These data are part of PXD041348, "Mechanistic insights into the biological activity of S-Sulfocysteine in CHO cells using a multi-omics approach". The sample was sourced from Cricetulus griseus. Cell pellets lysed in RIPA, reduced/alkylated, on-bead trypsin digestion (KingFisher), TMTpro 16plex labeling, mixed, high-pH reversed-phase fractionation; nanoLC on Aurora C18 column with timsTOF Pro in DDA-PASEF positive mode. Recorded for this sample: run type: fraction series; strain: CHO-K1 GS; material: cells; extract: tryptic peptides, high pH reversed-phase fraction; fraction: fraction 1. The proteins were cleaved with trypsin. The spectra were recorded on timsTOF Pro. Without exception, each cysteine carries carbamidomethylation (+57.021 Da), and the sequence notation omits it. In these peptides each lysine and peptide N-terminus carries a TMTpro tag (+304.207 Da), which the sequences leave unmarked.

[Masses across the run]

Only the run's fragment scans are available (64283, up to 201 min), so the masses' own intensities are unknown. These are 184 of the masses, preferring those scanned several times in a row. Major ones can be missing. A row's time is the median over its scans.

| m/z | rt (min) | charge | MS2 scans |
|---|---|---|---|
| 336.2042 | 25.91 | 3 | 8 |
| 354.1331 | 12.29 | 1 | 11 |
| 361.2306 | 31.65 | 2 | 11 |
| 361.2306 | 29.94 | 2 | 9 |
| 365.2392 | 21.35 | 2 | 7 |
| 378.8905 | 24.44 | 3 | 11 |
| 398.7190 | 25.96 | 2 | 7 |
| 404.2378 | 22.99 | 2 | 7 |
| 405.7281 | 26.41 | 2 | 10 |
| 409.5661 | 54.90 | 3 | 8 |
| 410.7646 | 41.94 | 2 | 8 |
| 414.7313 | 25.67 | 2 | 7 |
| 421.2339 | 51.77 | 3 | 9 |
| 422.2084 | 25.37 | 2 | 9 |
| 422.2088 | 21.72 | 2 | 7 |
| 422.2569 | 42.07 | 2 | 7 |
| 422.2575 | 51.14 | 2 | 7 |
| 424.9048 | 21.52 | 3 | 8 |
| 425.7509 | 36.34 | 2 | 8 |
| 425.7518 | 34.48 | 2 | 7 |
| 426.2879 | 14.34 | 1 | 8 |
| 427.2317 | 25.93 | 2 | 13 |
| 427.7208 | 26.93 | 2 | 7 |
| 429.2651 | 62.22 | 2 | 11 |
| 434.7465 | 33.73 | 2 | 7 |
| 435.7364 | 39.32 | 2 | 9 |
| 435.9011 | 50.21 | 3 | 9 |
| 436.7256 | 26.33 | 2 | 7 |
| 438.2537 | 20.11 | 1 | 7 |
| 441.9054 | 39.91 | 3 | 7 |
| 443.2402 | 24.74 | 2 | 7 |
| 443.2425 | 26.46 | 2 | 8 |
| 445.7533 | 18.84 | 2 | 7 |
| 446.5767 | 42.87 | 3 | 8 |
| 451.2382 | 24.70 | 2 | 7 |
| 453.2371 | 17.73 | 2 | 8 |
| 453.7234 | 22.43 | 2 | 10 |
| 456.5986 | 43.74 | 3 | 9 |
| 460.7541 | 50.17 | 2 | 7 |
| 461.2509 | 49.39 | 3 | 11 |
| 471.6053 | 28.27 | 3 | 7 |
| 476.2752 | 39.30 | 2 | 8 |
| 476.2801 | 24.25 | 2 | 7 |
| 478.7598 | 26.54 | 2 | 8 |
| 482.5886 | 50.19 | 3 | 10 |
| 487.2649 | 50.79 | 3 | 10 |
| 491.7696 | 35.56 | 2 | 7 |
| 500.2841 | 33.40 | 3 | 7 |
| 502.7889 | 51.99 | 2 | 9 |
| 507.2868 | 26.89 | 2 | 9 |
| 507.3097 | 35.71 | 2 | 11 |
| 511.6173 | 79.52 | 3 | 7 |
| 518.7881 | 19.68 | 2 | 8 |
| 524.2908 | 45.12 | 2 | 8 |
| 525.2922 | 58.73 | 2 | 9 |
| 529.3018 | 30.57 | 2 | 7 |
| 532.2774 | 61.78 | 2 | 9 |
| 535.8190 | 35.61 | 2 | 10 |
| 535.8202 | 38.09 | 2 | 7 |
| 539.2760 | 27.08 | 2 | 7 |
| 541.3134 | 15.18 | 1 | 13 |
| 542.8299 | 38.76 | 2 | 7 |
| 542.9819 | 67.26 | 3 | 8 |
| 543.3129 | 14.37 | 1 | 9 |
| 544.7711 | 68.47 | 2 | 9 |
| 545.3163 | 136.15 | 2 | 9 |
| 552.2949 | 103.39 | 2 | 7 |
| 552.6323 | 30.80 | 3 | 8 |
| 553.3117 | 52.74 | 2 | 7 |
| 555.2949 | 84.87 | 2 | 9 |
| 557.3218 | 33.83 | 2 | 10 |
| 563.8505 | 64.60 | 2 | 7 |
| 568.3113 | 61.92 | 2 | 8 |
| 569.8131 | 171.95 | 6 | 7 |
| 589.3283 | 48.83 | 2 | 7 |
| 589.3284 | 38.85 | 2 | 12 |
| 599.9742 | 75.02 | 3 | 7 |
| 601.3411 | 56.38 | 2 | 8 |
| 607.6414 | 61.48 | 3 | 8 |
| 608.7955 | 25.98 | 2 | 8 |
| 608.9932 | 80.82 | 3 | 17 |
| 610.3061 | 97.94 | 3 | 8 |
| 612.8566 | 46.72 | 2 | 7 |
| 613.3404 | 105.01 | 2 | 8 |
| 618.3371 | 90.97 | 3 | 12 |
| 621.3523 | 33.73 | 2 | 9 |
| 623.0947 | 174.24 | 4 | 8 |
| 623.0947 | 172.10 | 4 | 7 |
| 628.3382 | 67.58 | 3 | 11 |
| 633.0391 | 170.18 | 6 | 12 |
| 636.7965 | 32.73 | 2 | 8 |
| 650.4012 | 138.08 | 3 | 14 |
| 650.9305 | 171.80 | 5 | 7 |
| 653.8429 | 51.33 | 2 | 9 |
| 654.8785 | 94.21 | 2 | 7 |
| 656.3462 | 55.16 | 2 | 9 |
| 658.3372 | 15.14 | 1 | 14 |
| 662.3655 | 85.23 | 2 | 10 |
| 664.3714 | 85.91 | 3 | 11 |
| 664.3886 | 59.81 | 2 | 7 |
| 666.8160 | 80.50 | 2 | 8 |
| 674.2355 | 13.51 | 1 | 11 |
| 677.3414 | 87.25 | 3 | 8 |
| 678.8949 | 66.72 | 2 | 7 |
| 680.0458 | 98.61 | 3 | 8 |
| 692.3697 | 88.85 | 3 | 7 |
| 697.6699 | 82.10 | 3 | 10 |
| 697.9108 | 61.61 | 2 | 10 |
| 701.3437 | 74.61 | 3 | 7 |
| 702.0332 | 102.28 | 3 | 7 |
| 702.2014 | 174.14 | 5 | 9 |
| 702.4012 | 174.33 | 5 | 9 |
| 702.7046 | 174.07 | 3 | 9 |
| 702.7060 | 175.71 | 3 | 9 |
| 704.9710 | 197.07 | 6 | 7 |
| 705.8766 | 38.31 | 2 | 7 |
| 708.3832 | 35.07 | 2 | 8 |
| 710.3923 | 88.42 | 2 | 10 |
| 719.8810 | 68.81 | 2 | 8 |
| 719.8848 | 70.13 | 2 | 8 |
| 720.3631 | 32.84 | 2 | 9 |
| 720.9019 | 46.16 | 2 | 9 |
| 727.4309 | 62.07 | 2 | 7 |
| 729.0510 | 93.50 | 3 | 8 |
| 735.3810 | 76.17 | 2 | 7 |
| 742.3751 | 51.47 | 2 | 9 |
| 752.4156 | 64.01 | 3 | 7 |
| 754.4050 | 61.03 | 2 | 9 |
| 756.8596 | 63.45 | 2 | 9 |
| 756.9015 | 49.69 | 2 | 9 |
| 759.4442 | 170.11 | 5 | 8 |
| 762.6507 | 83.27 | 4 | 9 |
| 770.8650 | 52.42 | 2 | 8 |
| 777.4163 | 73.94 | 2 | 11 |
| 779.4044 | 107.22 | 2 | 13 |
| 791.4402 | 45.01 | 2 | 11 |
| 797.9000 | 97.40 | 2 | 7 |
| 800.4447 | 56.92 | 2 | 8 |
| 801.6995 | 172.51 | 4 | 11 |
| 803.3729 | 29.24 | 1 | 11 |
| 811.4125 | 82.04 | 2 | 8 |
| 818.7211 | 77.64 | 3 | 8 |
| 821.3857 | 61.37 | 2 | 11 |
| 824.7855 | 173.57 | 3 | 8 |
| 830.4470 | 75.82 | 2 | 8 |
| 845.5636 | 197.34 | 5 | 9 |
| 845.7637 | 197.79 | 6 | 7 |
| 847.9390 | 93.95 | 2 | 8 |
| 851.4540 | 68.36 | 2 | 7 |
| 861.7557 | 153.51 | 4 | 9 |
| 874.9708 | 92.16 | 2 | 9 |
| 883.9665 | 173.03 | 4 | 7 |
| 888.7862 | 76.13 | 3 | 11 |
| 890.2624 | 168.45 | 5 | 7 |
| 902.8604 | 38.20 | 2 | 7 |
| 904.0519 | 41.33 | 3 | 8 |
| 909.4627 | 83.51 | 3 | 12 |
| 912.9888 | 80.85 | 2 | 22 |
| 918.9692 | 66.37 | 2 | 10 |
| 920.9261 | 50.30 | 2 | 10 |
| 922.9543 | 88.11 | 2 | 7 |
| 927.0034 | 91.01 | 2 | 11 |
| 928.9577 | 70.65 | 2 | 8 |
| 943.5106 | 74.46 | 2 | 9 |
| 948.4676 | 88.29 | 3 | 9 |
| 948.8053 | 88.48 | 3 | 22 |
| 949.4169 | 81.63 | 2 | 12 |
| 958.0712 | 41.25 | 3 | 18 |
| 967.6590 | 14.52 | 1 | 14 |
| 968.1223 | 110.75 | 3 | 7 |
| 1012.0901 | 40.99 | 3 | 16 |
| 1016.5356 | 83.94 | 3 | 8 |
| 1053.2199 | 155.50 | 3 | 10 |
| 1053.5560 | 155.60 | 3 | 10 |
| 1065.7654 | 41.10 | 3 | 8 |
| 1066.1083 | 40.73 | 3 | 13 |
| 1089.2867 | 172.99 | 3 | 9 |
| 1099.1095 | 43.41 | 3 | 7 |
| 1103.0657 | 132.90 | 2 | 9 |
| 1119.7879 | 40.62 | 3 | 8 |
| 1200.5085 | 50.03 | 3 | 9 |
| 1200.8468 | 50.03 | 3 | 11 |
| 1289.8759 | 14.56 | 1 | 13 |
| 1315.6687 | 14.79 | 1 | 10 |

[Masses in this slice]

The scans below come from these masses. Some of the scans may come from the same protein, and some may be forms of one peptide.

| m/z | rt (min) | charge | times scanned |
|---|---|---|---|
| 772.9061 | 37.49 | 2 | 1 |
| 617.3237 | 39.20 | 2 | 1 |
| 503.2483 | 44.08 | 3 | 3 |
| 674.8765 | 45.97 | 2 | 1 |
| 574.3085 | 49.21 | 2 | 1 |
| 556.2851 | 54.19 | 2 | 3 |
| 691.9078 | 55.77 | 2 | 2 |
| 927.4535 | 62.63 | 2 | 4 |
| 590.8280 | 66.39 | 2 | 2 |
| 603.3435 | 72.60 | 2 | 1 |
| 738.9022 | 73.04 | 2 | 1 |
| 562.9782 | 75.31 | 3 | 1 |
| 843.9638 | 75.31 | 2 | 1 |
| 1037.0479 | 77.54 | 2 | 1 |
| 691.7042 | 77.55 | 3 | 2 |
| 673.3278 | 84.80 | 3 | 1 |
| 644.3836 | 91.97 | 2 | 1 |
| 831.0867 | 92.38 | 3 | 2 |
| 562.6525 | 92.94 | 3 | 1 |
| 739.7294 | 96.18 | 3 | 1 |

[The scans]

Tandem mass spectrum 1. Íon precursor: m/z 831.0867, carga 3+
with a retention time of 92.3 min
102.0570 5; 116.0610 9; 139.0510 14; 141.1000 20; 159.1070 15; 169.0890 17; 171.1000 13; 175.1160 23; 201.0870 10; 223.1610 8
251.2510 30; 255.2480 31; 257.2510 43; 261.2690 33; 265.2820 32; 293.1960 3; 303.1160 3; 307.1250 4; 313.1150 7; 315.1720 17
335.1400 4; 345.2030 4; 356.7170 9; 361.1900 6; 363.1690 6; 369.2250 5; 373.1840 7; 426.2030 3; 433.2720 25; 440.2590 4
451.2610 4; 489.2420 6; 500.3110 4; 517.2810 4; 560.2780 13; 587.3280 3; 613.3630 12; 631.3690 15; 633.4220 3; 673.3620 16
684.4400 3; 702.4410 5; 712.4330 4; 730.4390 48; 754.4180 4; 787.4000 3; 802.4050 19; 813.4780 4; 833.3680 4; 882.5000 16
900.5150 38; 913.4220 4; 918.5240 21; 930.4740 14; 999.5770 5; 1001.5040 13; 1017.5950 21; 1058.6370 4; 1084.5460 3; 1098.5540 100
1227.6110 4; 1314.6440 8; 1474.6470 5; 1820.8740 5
Peak annotations: {"175.12": "y1", "201.09": "internal AE", "433.27": "b1", "489.24": "y4", "560.28": "y5", "613.36": "b3-H2O", "631.37": "b3", "673.36": "y6", "712.43": "b4-H2O", "730.44": "b4", "802.41": "y7", "813.48": "b5-H2O", "900.52": "b6-H2O", "913.42": "y8-NH3", "918.52": "b6", "930.47": "y8", "999.58": "b7-H2O", "1001.50": "y9", "1017.60": "b7", "1098.55": "y10", "1227.61": "y11", "1314.64": "y12", "1474.65": "y13"}
First choice: QPTVTSVCSEPAQELAEGQR (near certain, 99%)
Source protein: PDZ and LIM domain 5 (Pdlim5, A0A8C2N3Z8)

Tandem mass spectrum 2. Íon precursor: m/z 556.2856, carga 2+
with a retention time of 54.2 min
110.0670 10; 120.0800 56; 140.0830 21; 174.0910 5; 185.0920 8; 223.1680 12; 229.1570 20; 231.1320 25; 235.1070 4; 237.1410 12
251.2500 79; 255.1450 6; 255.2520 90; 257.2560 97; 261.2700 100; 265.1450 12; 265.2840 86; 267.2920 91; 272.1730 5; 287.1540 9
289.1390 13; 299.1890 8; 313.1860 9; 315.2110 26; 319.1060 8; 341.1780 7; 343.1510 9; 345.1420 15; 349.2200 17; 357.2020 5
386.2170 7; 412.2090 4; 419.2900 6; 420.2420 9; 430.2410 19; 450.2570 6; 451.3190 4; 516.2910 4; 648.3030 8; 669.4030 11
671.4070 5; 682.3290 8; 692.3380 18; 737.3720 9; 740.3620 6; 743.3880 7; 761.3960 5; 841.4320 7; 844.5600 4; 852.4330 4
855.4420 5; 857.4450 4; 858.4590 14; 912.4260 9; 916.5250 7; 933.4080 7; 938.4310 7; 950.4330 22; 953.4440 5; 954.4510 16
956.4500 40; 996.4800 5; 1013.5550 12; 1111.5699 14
Peak annotations: none made
First choice: unidentified

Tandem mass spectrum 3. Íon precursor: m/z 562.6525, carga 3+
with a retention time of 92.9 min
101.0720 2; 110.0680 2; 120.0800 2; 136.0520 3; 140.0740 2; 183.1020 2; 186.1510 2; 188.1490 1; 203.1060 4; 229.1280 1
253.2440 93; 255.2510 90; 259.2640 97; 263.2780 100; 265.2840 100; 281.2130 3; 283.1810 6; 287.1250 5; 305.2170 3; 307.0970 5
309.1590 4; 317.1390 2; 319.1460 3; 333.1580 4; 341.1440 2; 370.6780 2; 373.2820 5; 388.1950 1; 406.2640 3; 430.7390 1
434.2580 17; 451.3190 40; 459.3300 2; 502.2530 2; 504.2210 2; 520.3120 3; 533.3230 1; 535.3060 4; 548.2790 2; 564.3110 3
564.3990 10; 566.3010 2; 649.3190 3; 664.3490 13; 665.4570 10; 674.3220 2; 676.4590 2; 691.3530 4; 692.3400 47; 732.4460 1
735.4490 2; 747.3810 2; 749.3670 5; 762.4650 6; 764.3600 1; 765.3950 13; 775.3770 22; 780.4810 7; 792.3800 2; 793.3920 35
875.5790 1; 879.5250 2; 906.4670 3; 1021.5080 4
Peak annotations: {"305.22": "cleaved tag", "406.26": "a1", "434.26": "b1", "451.32": "y1", "535.31": "a2", "564.40": "y2", "664.35": "a3", "665.46": "y3", "674.32": "b3-H2O", "692.34": "b3", "762.47": "y4-H2O", "765.40": "a4", "775.38": "b4-H2O", "780.48": "y4", "793.39": "b4", "906.47": "b5", "1021.51": "b6"}
First choice: EEETLDTIK (near certain, 99%)
Source protein: RNA helicase (LOC100766941, G3IG25)

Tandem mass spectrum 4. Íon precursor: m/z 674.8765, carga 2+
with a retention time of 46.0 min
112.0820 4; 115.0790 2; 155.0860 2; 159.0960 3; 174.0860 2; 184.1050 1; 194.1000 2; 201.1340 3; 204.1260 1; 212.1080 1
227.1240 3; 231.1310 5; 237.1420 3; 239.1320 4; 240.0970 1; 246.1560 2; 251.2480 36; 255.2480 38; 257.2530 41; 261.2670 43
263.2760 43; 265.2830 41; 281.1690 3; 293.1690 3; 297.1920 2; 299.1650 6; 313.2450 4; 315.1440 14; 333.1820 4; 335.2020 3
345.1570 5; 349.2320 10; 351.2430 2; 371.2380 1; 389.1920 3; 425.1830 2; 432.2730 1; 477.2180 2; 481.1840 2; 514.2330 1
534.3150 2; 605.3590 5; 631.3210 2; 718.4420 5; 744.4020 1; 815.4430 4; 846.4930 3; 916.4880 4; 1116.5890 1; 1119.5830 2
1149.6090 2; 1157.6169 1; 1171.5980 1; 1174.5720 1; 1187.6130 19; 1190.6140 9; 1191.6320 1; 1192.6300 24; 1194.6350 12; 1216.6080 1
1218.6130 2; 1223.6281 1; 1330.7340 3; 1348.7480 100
Peak annotations: {"246.16": "y2", "534.32": "b2", "605.36": "b3", "631.32": "y5", "718.44": "b4", "744.40": "y6", "815.44": "y7", "846.49": "b5", "916.49": "y8", "1157.62": "b8-NH3", "1348.75": "p"}
First choice: QTALQQEAR (very likely, 90%)
Source protein: Neuronal pentraxin receptor isoform X2 (Nptxr, A0A9J7FHX9)

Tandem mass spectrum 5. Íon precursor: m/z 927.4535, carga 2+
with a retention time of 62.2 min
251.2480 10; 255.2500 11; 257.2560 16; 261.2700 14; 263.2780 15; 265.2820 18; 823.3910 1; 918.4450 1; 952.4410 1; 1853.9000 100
Peak annotations: {"823.39": "b5", "918.45": "p-H2O^2+", "952.44": "b6", "1853.90": "p"}
First choice: AECSAEQCYK (toss-up, 60%)
Source protein: Malic enzyme (A0A8C2QNI5), if the peptide is right

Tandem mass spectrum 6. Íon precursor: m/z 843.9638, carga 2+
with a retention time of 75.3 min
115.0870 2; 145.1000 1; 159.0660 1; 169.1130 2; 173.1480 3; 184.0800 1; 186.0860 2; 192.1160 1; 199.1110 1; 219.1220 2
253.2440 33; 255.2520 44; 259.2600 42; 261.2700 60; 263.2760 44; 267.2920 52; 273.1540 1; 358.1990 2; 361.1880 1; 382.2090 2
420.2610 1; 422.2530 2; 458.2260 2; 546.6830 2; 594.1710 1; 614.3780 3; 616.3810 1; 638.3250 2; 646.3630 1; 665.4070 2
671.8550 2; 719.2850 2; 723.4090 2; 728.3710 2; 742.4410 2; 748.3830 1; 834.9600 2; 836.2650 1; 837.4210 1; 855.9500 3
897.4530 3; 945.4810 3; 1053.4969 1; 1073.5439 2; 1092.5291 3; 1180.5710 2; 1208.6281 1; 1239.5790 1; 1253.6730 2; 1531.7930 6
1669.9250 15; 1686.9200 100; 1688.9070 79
Peak annotations: {"614.38": "y2", "742.44": "y3", "834.96": "p-H2O^2+", "945.48": "b6", "1073.54": "b7", "1253.67": "y8", "1686.92": "p"}
First choice: EGPEEVQYK (very likely, 90%)
Source protein: Focadhesin (Focad, A0A8C2MMF3)

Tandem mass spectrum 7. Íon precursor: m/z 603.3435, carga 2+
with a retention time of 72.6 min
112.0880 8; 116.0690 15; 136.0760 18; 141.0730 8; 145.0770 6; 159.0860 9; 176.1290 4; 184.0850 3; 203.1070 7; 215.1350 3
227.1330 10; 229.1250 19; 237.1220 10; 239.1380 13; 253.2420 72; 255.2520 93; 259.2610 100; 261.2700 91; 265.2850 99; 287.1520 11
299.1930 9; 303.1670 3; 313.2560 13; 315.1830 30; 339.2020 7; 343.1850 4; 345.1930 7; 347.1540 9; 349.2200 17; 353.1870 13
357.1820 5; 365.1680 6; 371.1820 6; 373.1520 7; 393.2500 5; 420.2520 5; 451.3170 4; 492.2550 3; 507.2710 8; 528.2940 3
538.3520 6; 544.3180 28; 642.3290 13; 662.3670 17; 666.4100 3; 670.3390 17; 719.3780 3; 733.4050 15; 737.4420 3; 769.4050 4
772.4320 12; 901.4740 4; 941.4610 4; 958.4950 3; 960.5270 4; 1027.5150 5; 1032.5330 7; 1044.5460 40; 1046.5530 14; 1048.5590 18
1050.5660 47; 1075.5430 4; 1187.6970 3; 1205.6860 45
Peak annotations: {"112.09": "immonium R-NH3", "544.32": "y5", "642.33": "y6-NH3", "662.37": "b3", "733.41": "b4", "772.43": "y7", "1205.69": "p"}
First choice: ELDALQGR (very likely, 90%)
Source protein: Neuronal pentraxin receptor isoform X2 (Nptxr, A0A9J7FHX9)

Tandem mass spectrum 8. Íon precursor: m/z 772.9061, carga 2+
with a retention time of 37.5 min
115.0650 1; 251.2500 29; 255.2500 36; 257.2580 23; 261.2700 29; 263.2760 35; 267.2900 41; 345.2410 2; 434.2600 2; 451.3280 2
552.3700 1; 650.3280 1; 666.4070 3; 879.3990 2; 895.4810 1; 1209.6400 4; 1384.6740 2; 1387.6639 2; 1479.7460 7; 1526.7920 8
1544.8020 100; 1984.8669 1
Peak annotations: {"434.26": "b1", "451.33": "y1", "552.37": "y2", "650.33": "b3", "666.41": "y3", "879.40": "b5", "895.48": "y5", "1544.80": "p"}
First choice: ESENDNTK (very likely, 90%)
Source protein: PDZ and LIM domain 5 (Pdlim5, A0A8C2N3Z8)

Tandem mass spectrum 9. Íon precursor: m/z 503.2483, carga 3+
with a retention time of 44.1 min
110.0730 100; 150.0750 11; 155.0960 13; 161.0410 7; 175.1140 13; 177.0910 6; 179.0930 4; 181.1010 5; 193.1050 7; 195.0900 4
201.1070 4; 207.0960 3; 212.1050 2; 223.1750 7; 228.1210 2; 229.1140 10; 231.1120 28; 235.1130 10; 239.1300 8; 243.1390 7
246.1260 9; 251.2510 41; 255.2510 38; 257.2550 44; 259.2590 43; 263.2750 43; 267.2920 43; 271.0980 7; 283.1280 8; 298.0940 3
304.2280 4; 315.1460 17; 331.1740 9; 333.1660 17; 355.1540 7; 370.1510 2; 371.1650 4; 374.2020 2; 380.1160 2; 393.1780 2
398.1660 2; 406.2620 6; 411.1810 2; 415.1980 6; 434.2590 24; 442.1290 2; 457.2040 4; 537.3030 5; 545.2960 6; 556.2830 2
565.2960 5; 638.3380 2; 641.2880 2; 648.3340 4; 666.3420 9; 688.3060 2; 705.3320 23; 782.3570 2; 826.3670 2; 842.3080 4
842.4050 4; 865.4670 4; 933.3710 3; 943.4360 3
Peak annotations: {"110.07": "immonium H", "370.15": "internal MTH", "406.26": "a1", "411.18": "internal HCI", "434.26": "b1", "537.30": "a2", "545.30": "y4", "565.30": "b2", "648.33": "b3-H2O", "666.34": "b3", "688.31": "y5-NH3", "705.33": "y5", "943.44": "y7"}
First choice: EMTHCIQER (near certain, 99%)
Source protein: Diphosphomevalonate decarboxylase (Mvd, G3GRT8)

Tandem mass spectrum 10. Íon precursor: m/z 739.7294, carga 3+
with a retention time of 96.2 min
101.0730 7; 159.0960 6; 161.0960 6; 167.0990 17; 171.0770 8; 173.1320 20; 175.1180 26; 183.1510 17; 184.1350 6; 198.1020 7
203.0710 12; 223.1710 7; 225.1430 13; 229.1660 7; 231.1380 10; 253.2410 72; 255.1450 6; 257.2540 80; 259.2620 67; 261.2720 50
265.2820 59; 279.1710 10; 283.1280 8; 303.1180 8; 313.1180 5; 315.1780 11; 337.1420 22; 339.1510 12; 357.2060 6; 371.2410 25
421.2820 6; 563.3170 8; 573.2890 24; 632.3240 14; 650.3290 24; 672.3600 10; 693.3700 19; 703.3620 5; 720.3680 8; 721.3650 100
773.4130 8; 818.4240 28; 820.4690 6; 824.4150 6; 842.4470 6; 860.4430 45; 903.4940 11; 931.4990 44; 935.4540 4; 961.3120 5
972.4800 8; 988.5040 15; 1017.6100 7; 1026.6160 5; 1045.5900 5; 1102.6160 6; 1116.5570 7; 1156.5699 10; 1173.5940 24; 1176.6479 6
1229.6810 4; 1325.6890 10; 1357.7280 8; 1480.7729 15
Peak annotations: {"175.12": "y1", "255.15": "y2-NH3", "371.24": "y3", "573.29": "y5", "632.32": "b3-H2O", "650.33": "b3", "672.36": "y6", "693.37": "a4", "703.36": "b4-H2O", "721.37": "b4", "773.41": "y7", "818.42": "b5", "842.45": "y8-H2O", "860.44": "y8", "931.50": "b6", "988.50": "y9", "1116.56": "y10", "1156.57": "y11-NH3", "1173.59": "y11", "1229.68": "b9", "1357.73": "b10"}
First choice: EESAPLIGQQSTVSDVPR (near certain, 99%)
Source protein: Fibronectin (I79_017372, G3I1V3)

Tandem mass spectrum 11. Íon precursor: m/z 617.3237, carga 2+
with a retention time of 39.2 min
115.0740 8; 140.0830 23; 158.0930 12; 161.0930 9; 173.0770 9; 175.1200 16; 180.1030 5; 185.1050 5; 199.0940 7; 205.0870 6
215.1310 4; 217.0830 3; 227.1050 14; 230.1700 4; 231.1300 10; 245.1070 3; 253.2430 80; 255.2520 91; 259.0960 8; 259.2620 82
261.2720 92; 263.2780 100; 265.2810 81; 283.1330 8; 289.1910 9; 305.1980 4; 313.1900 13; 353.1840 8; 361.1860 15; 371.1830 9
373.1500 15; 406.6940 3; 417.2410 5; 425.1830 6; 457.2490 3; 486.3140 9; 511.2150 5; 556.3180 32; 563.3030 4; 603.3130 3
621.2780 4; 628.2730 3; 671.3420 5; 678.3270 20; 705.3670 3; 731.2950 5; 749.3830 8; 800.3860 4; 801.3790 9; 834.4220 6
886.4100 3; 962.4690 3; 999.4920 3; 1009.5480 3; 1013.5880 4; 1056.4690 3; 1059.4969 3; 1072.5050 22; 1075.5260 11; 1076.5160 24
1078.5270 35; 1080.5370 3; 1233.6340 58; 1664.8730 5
Peak annotations: {"158.09": "y1-NH3", "175.12": "y1", "457.25": "y4", "556.32": "y5", "563.30": "b2", "671.34": "y6", "678.33": "b3", "800.39": "y7", "834.42": "b5", "962.47": "b6", "1233.63": "p"}
First choice: EEDVGQPR (very likely, 90%)
Source protein: Diphosphomevalonate decarboxylase (Mvd, G3GRT8)

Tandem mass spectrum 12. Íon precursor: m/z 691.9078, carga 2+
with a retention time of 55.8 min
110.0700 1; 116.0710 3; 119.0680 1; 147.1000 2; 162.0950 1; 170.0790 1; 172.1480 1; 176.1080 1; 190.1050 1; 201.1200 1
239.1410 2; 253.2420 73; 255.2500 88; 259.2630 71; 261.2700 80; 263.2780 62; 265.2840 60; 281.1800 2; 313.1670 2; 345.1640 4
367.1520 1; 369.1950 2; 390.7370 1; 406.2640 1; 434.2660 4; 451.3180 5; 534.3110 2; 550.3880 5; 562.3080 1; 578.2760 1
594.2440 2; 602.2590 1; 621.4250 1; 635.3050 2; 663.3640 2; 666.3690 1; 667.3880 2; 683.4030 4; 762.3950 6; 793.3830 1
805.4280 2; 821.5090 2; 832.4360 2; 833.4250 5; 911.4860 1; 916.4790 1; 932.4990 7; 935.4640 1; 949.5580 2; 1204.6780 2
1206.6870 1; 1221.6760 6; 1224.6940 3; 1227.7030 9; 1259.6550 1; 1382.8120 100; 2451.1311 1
Peak annotations: {"406.26": "a1", "451.32": "y1", "534.31": "a2", "550.39": "y2", "562.31": "b2", "621.43": "y3", "663.36": "a3", "683.40": "p-NH3^2+", "762.40": "b4", "821.51": "y5", "833.43": "b5", "932.50": "b6", "949.56": "y6", "1382.81": "p"}
First choice: EQEAAVK (very likely, 90%)
Source protein: RNA helicase (LOC100766941, G3IG25)

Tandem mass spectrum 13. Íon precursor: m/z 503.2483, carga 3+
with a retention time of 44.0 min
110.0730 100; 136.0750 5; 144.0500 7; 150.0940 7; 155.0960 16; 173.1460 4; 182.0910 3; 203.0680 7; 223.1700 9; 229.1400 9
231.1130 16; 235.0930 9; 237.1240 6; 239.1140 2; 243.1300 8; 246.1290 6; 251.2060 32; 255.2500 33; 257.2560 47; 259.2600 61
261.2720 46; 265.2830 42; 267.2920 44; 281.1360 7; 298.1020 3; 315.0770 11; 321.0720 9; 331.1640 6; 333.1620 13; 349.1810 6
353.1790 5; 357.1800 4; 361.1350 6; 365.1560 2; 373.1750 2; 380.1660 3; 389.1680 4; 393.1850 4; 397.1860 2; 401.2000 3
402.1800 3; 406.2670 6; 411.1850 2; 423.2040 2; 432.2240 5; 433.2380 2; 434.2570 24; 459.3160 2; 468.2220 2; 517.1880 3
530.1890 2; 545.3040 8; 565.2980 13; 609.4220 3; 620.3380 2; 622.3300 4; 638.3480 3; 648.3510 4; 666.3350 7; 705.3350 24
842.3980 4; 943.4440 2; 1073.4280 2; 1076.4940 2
Same precursor as scan 9 and at about the same time. Shared peaks include scan 9's b1, b2, y4, y5 and y7.
Peak annotations: {"110.07": "immonium H", "402.18": "internal CIQ", "406.27": "a1", "432.22": "y3", "434.26": "b1", "530.19": "internal MTHC", "545.30": "y4", "565.30": "b2", "638.35": "a3", "705.34": "y5", "842.40": "y6", "943.44": "y7"}
First choice: EMTHCIQER (near certain, 99%)
Source protein: Diphosphomevalonate decarboxylase (Mvd, G3GRT8)

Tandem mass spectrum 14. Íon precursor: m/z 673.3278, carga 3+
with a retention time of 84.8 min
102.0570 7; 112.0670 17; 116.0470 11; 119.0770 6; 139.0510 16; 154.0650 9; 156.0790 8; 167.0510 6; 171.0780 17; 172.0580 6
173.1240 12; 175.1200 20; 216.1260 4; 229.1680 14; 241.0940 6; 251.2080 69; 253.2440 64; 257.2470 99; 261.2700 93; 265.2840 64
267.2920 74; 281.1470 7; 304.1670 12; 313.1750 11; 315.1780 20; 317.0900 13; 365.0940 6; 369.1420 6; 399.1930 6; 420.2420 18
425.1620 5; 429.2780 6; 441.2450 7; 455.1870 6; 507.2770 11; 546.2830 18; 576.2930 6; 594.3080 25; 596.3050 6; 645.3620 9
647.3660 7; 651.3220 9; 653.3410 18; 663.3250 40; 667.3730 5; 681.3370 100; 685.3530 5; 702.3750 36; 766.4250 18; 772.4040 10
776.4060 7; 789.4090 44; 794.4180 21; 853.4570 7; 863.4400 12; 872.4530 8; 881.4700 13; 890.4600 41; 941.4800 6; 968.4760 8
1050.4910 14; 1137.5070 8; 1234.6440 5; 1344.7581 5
Peak annotations: {"175.12": "y1", "304.17": "y2", "420.24": "b1", "507.28": "b2", "546.28": "y4", "576.29": "b3-H2O", "594.31": "b3", "645.36": "y5", "653.34": "a4", "663.33": "b4-H2O", "681.34": "b4", "685.35": "y6-NH3", "702.38": "y6", "766.43": "a5", "776.41": "b5-H2O", "789.41": "y7", "794.42": "b5", "853.46": "a6", "863.44": "b6-H2O", "872.45": "y8-H2O", "881.47": "b6", "890.46": "y8", "968.48": "b7", "1050.49": "y9", "1137.51": "y10"}
First choice: DSSSLSSCTSGVLEER (near certain, 99%)
Source protein: Cdc42 effector protein 4 (Cdc42ep4, G3GTI2)

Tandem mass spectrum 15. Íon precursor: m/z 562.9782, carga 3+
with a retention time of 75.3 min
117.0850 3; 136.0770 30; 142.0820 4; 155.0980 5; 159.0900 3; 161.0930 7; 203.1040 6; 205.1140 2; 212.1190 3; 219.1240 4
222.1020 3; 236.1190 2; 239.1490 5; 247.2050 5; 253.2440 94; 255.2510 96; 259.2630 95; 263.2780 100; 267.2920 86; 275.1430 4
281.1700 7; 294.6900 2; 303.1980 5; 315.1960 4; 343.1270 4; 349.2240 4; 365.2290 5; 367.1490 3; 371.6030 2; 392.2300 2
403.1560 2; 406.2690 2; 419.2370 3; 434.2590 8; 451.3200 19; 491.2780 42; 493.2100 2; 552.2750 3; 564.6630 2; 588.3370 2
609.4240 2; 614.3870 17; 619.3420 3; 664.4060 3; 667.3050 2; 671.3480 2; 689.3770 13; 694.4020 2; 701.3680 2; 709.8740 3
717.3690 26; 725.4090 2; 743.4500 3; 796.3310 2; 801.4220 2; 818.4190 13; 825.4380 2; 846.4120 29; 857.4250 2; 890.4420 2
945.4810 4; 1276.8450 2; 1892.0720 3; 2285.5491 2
Peak annotations: {"136.08": "immonium Y", "406.27": "a1", "434.26": "b1", "451.32": "y1", "491.28": "b2", "588.34": "b3", "614.39": "y2", "689.38": "a4", "717.37": "b4", "725.41": "y3-NH3", "818.42": "a5", "846.41": "b5", "945.48": "b6"}
First choice: EGPEEVQYK (near certain, 99%)
Source protein: Focadhesin (Focad, A0A8C2MMF3)

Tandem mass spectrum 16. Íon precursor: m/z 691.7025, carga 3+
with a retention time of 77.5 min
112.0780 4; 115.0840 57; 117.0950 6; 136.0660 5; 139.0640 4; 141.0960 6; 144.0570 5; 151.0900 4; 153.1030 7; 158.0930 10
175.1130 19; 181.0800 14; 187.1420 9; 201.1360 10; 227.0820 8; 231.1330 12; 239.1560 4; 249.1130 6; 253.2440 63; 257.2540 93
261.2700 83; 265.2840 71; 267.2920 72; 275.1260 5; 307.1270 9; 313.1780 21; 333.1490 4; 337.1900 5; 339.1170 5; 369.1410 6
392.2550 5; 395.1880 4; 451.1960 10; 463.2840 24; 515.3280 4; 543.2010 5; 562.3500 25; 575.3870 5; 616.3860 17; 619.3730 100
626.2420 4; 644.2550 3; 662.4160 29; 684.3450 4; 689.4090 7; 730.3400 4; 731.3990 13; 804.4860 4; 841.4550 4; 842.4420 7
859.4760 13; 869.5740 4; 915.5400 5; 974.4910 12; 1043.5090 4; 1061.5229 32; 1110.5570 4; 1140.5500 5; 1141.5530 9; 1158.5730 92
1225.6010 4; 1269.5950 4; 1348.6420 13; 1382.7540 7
Peak annotations: {"158.09": "y1-NH3", "463.28": "b2", "515.33": "y4", "543.20": "internal PSDQD", "562.35": "b3", "616.39": "y5", "619.37": "b4", "644.26": "internal PSDQDT", "731.40": "y6", "841.46": "y7-H2O", "842.44": "y7-NH3", "859.48": "y7", "915.54": "b7", "974.49": "y8", "1043.51": "y9-H2O", "1061.52": "y9", "1140.55": "y10-H2O", "1141.55": "y10-NH3", "1158.57": "y10", "1269.60": "y11-NH3"}
First choice: SAVGAPQPSDQDTLVQR (near certain, 99%)
Source protein: PDZ and LIM domain 5 (Pdlim5, A0A8C2N3Z8)

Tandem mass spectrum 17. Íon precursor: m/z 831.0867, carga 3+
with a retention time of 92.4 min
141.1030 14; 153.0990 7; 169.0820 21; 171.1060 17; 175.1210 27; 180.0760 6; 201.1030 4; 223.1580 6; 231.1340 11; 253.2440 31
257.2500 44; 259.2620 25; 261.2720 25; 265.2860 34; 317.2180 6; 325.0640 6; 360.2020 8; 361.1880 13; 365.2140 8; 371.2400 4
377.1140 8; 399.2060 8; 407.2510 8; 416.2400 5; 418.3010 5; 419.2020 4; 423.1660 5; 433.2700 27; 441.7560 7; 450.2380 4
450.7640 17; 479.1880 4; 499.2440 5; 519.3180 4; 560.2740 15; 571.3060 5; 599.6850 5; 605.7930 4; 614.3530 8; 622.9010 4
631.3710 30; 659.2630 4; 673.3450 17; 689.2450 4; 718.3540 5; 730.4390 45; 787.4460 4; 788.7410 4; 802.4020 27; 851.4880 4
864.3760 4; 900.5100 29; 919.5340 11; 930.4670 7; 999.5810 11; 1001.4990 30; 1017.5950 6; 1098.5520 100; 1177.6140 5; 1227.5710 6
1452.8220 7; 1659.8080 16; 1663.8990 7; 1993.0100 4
Same precursor as scan 1 and at about the same time. Shared peaks include scan 1's b4, b7, y1, y5, y7, y8, y9 and y10.
Peak annotations: {"175.12": "y1", "360.20": "y3", "377.11": "internal CSE", "433.27": "b1", "560.27": "y5", "605.79": "y11-NH3^2+", "614.35": "b3-NH3", "631.37": "b3", "730.44": "b4", "802.40": "y7", "900.51": "b6-H2O", "930.47": "y8", "999.58": "b7-H2O", "1001.50": "y9", "1017.60": "b7", "1098.55": "y10", "1177.61": "b8"}
First choice: QPTVTSVCSEPAQELAEGQR (near certain, 99%)
Source protein: PDZ and LIM domain 5 (Pdlim5, A0A8C2N3Z8)

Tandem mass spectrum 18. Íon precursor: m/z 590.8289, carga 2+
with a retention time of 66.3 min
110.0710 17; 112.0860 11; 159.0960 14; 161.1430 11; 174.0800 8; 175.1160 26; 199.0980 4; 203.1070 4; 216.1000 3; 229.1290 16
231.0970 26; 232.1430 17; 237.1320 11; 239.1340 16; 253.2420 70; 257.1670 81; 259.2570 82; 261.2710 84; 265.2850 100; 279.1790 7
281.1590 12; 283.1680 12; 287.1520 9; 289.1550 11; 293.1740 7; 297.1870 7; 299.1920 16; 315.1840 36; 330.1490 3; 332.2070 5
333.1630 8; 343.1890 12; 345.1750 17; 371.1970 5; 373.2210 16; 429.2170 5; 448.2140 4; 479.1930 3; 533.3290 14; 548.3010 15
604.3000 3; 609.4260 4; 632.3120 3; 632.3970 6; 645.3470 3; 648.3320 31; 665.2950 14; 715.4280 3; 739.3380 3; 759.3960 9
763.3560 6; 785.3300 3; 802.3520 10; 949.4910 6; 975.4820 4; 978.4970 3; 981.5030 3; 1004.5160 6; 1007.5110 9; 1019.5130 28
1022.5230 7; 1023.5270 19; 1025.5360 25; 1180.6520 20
Peak annotations: {"112.09": "immonium R-NH3", "175.12": "y1", "216.10": "y4-NH3^2+", "232.14": "y2", "448.21": "y4", "533.33": "b2", "632.40": "b3", "648.33": "y6", "715.43": "b4-H2O", "763.36": "y7", "1180.65": "p"}
First choice: IDVTTDGR (likely, 80%)
Source protein: CCA tRNA nucleotidyltransferase 1, mitochondrial (Trnt1, G3H337), if the peptide is right

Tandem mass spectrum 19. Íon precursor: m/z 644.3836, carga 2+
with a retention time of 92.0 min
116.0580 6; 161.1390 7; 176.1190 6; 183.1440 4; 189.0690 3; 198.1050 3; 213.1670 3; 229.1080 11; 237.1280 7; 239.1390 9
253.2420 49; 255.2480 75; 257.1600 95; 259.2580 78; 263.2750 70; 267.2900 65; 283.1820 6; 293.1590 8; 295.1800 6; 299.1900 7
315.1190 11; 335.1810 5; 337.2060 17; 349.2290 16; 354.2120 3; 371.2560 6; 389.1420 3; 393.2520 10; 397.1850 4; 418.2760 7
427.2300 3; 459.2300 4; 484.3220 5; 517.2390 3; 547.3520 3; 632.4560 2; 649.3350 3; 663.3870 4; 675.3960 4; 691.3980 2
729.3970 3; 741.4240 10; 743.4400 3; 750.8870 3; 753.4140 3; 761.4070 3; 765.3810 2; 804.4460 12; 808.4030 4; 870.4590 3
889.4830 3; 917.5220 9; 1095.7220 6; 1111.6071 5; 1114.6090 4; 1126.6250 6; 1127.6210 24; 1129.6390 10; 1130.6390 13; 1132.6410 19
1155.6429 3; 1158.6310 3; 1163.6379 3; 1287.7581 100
Peak annotations: {"257.16": "y2-NH3", "354.21": "y3-NH3", "427.23": "y7-NH3^2+", "484.32": "y4", "675.40": "b3", "741.42": "y6", "804.45": "b4", "870.46": "y7", "917.52": "b5", "1287.76": "p"}
First choice: IEQELPVR (near certain, 98%)
Source protein: Neuronal pentraxin receptor isoform X2 (Nptxr, A0A9J7FHX9)

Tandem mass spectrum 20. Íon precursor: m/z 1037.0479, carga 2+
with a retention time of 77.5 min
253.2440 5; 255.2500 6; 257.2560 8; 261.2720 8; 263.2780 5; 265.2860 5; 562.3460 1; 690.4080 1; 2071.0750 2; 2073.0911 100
Peak annotations: {"562.35": "b3", "690.41": "b5", "2073.09": "p"}
First choice: SAVGAPQPSDQDTLVQR (toss-up, 60%)
Source protein: PDZ and LIM domain 5 (Pdlim5, A0A8C2N3Z8), if the peptide is right

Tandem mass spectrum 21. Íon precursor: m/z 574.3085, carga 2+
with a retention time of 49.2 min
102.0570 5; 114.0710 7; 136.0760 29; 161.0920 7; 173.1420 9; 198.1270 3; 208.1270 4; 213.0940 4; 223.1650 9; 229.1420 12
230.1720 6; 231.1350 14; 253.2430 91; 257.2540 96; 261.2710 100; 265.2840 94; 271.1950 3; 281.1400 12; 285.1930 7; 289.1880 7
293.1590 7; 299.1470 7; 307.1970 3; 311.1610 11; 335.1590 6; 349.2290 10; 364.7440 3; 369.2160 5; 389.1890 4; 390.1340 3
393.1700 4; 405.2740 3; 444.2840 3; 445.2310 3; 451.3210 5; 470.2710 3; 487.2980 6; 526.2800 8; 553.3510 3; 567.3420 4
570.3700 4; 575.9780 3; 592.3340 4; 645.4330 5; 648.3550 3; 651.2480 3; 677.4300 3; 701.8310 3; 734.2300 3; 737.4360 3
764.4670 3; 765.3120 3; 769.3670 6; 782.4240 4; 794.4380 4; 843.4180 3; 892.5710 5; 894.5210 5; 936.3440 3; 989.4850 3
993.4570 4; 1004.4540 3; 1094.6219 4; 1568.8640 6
Peak annotations: none made
First choice: unidentified

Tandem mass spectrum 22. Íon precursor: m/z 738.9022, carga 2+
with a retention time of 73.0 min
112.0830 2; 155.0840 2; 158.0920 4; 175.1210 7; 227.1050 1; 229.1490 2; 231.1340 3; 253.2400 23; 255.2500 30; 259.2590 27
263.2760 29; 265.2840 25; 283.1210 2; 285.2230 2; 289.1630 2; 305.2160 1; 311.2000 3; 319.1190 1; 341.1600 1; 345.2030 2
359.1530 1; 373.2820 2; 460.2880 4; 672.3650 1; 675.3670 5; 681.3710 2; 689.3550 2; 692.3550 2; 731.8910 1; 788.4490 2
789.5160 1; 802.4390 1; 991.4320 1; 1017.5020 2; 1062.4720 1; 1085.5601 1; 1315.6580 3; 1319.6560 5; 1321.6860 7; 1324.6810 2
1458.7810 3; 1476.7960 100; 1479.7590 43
Peak annotations: {"158.09": "y1-NH3", "175.12": "y1", "305.22": "cleaved tag", "460.29": "y4", "675.37": "b4", "689.36": "y7", "788.45": "b5", "802.44": "y8", "1017.50": "b8", "1085.56": "y11", "1476.80": "p"}
First choice: SGPELGGDATIR (very likely, 90%)
Source protein: Progressive ankylosis (Ankh, A0A8C2LKL7)

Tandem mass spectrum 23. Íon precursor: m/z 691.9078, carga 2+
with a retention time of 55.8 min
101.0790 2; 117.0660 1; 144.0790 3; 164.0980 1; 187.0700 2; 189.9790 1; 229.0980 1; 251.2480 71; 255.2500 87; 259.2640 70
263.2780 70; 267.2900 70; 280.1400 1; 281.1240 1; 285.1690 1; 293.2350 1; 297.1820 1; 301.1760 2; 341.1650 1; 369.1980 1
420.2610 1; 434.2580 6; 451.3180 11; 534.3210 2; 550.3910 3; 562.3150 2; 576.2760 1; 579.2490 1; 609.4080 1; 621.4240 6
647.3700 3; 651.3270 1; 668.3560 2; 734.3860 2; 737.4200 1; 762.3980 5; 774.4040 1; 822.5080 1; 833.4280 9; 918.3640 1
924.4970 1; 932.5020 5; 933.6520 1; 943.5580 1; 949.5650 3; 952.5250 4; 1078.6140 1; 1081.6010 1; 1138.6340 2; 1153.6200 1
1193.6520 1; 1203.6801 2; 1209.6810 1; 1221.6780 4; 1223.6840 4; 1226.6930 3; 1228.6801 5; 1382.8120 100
Same precursor as scan 12 and at about the same time. Recurring here: that scan's b2, b4, b5, b6, y1, y2, y3 and y6.
Peak annotations: {"434.26": "b1", "451.32": "y1", "534.32": "a2", "550.39": "y2", "562.32": "b2", "621.42": "y3", "762.40": "b4", "833.43": "b5", "932.50": "b6", "949.57": "y6", "1382.81": "p"}
First choice: EQEAAVK (very likely, 90%)
Source protein: RNA helicase (LOC100766941, G3IG25)

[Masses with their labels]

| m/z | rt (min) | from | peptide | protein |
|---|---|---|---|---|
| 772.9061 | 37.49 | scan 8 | ESENDNTK | Pdlim5 |
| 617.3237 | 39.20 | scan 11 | EEDVGQPR | Mvd |
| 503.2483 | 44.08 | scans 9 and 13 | EMTHCIQER | Mvd |
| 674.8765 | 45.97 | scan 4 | QTALQQEAR | Nptxr |
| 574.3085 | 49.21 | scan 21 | no label | - |
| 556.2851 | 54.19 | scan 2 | no label | - |
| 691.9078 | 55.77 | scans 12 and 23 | EQEAAVK | RNA helicase (G3IG25) |
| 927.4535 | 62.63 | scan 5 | AECSAEQCYK (uncertain) | Malic enzyme (A0A8C2QNI5), if the peptide is right |
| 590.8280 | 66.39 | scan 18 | IDVTTDGR (uncertain) | Trnt1, if the peptide is right |
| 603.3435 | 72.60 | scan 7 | ELDALQGR | Nptxr |
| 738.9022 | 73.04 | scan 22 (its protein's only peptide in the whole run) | SGPELGGDATIR | Ankh (rests on one peptide) |
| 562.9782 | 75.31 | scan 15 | EGPEEVQYK | Focad |
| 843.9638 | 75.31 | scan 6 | EGPEEVQYK | Focad |
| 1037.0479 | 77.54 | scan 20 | SAVGAPQPSDQDTLVQR (uncertain) | Pdlim5, if the peptide is right |
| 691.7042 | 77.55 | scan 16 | SAVGAPQPSDQDTLVQR | Pdlim5 |
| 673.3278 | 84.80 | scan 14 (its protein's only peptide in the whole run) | DSSSLSSCTSGVLEER | Cdc42ep4 (rests on one peptide) |
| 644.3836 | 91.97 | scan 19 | IEQELPVR | Nptxr |
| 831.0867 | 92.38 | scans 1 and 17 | QPTVTSVCSEPAQELAEGQR | Pdlim5 |
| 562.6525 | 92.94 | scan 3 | EEETLDTIK | RNA helicase (G3IG25) |
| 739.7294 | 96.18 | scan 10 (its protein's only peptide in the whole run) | EESAPLIGQQSTVSDVPR | Fibronectin (G3I1V3) (rests on one peptide) |

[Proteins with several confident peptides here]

- Scans 1, 8, 16 and 17: 3 peptides of PDZ and LIM domain 5 (Pdlim5, A0A8C2N3Z8). These scans cover residues 206-225, 297-304 and 387-403 of its 592 residues. Scan 20 may belong here too.
- Scans 3, 12 and 23: 2 peptides of RNA helicase (LOC100766941, G3IG25). These scans cover residues 12-18 and 299-307 of its 478 residues.
- Scans 4, 7 and 19: 3 peptides of Neuronal pentraxin receptor isoform X2 (Nptxr, A0A9J7FHX9). These scans cover residues 265-273, 337-344 and 397-404 of its 627 residues.
- Scans 9, 11 and 13: 2 peptides of Diphosphomevalonate decarboxylase (Mvd, G3GRT8). These scans cover residues 72-79 and 240-248 of its 401 residues.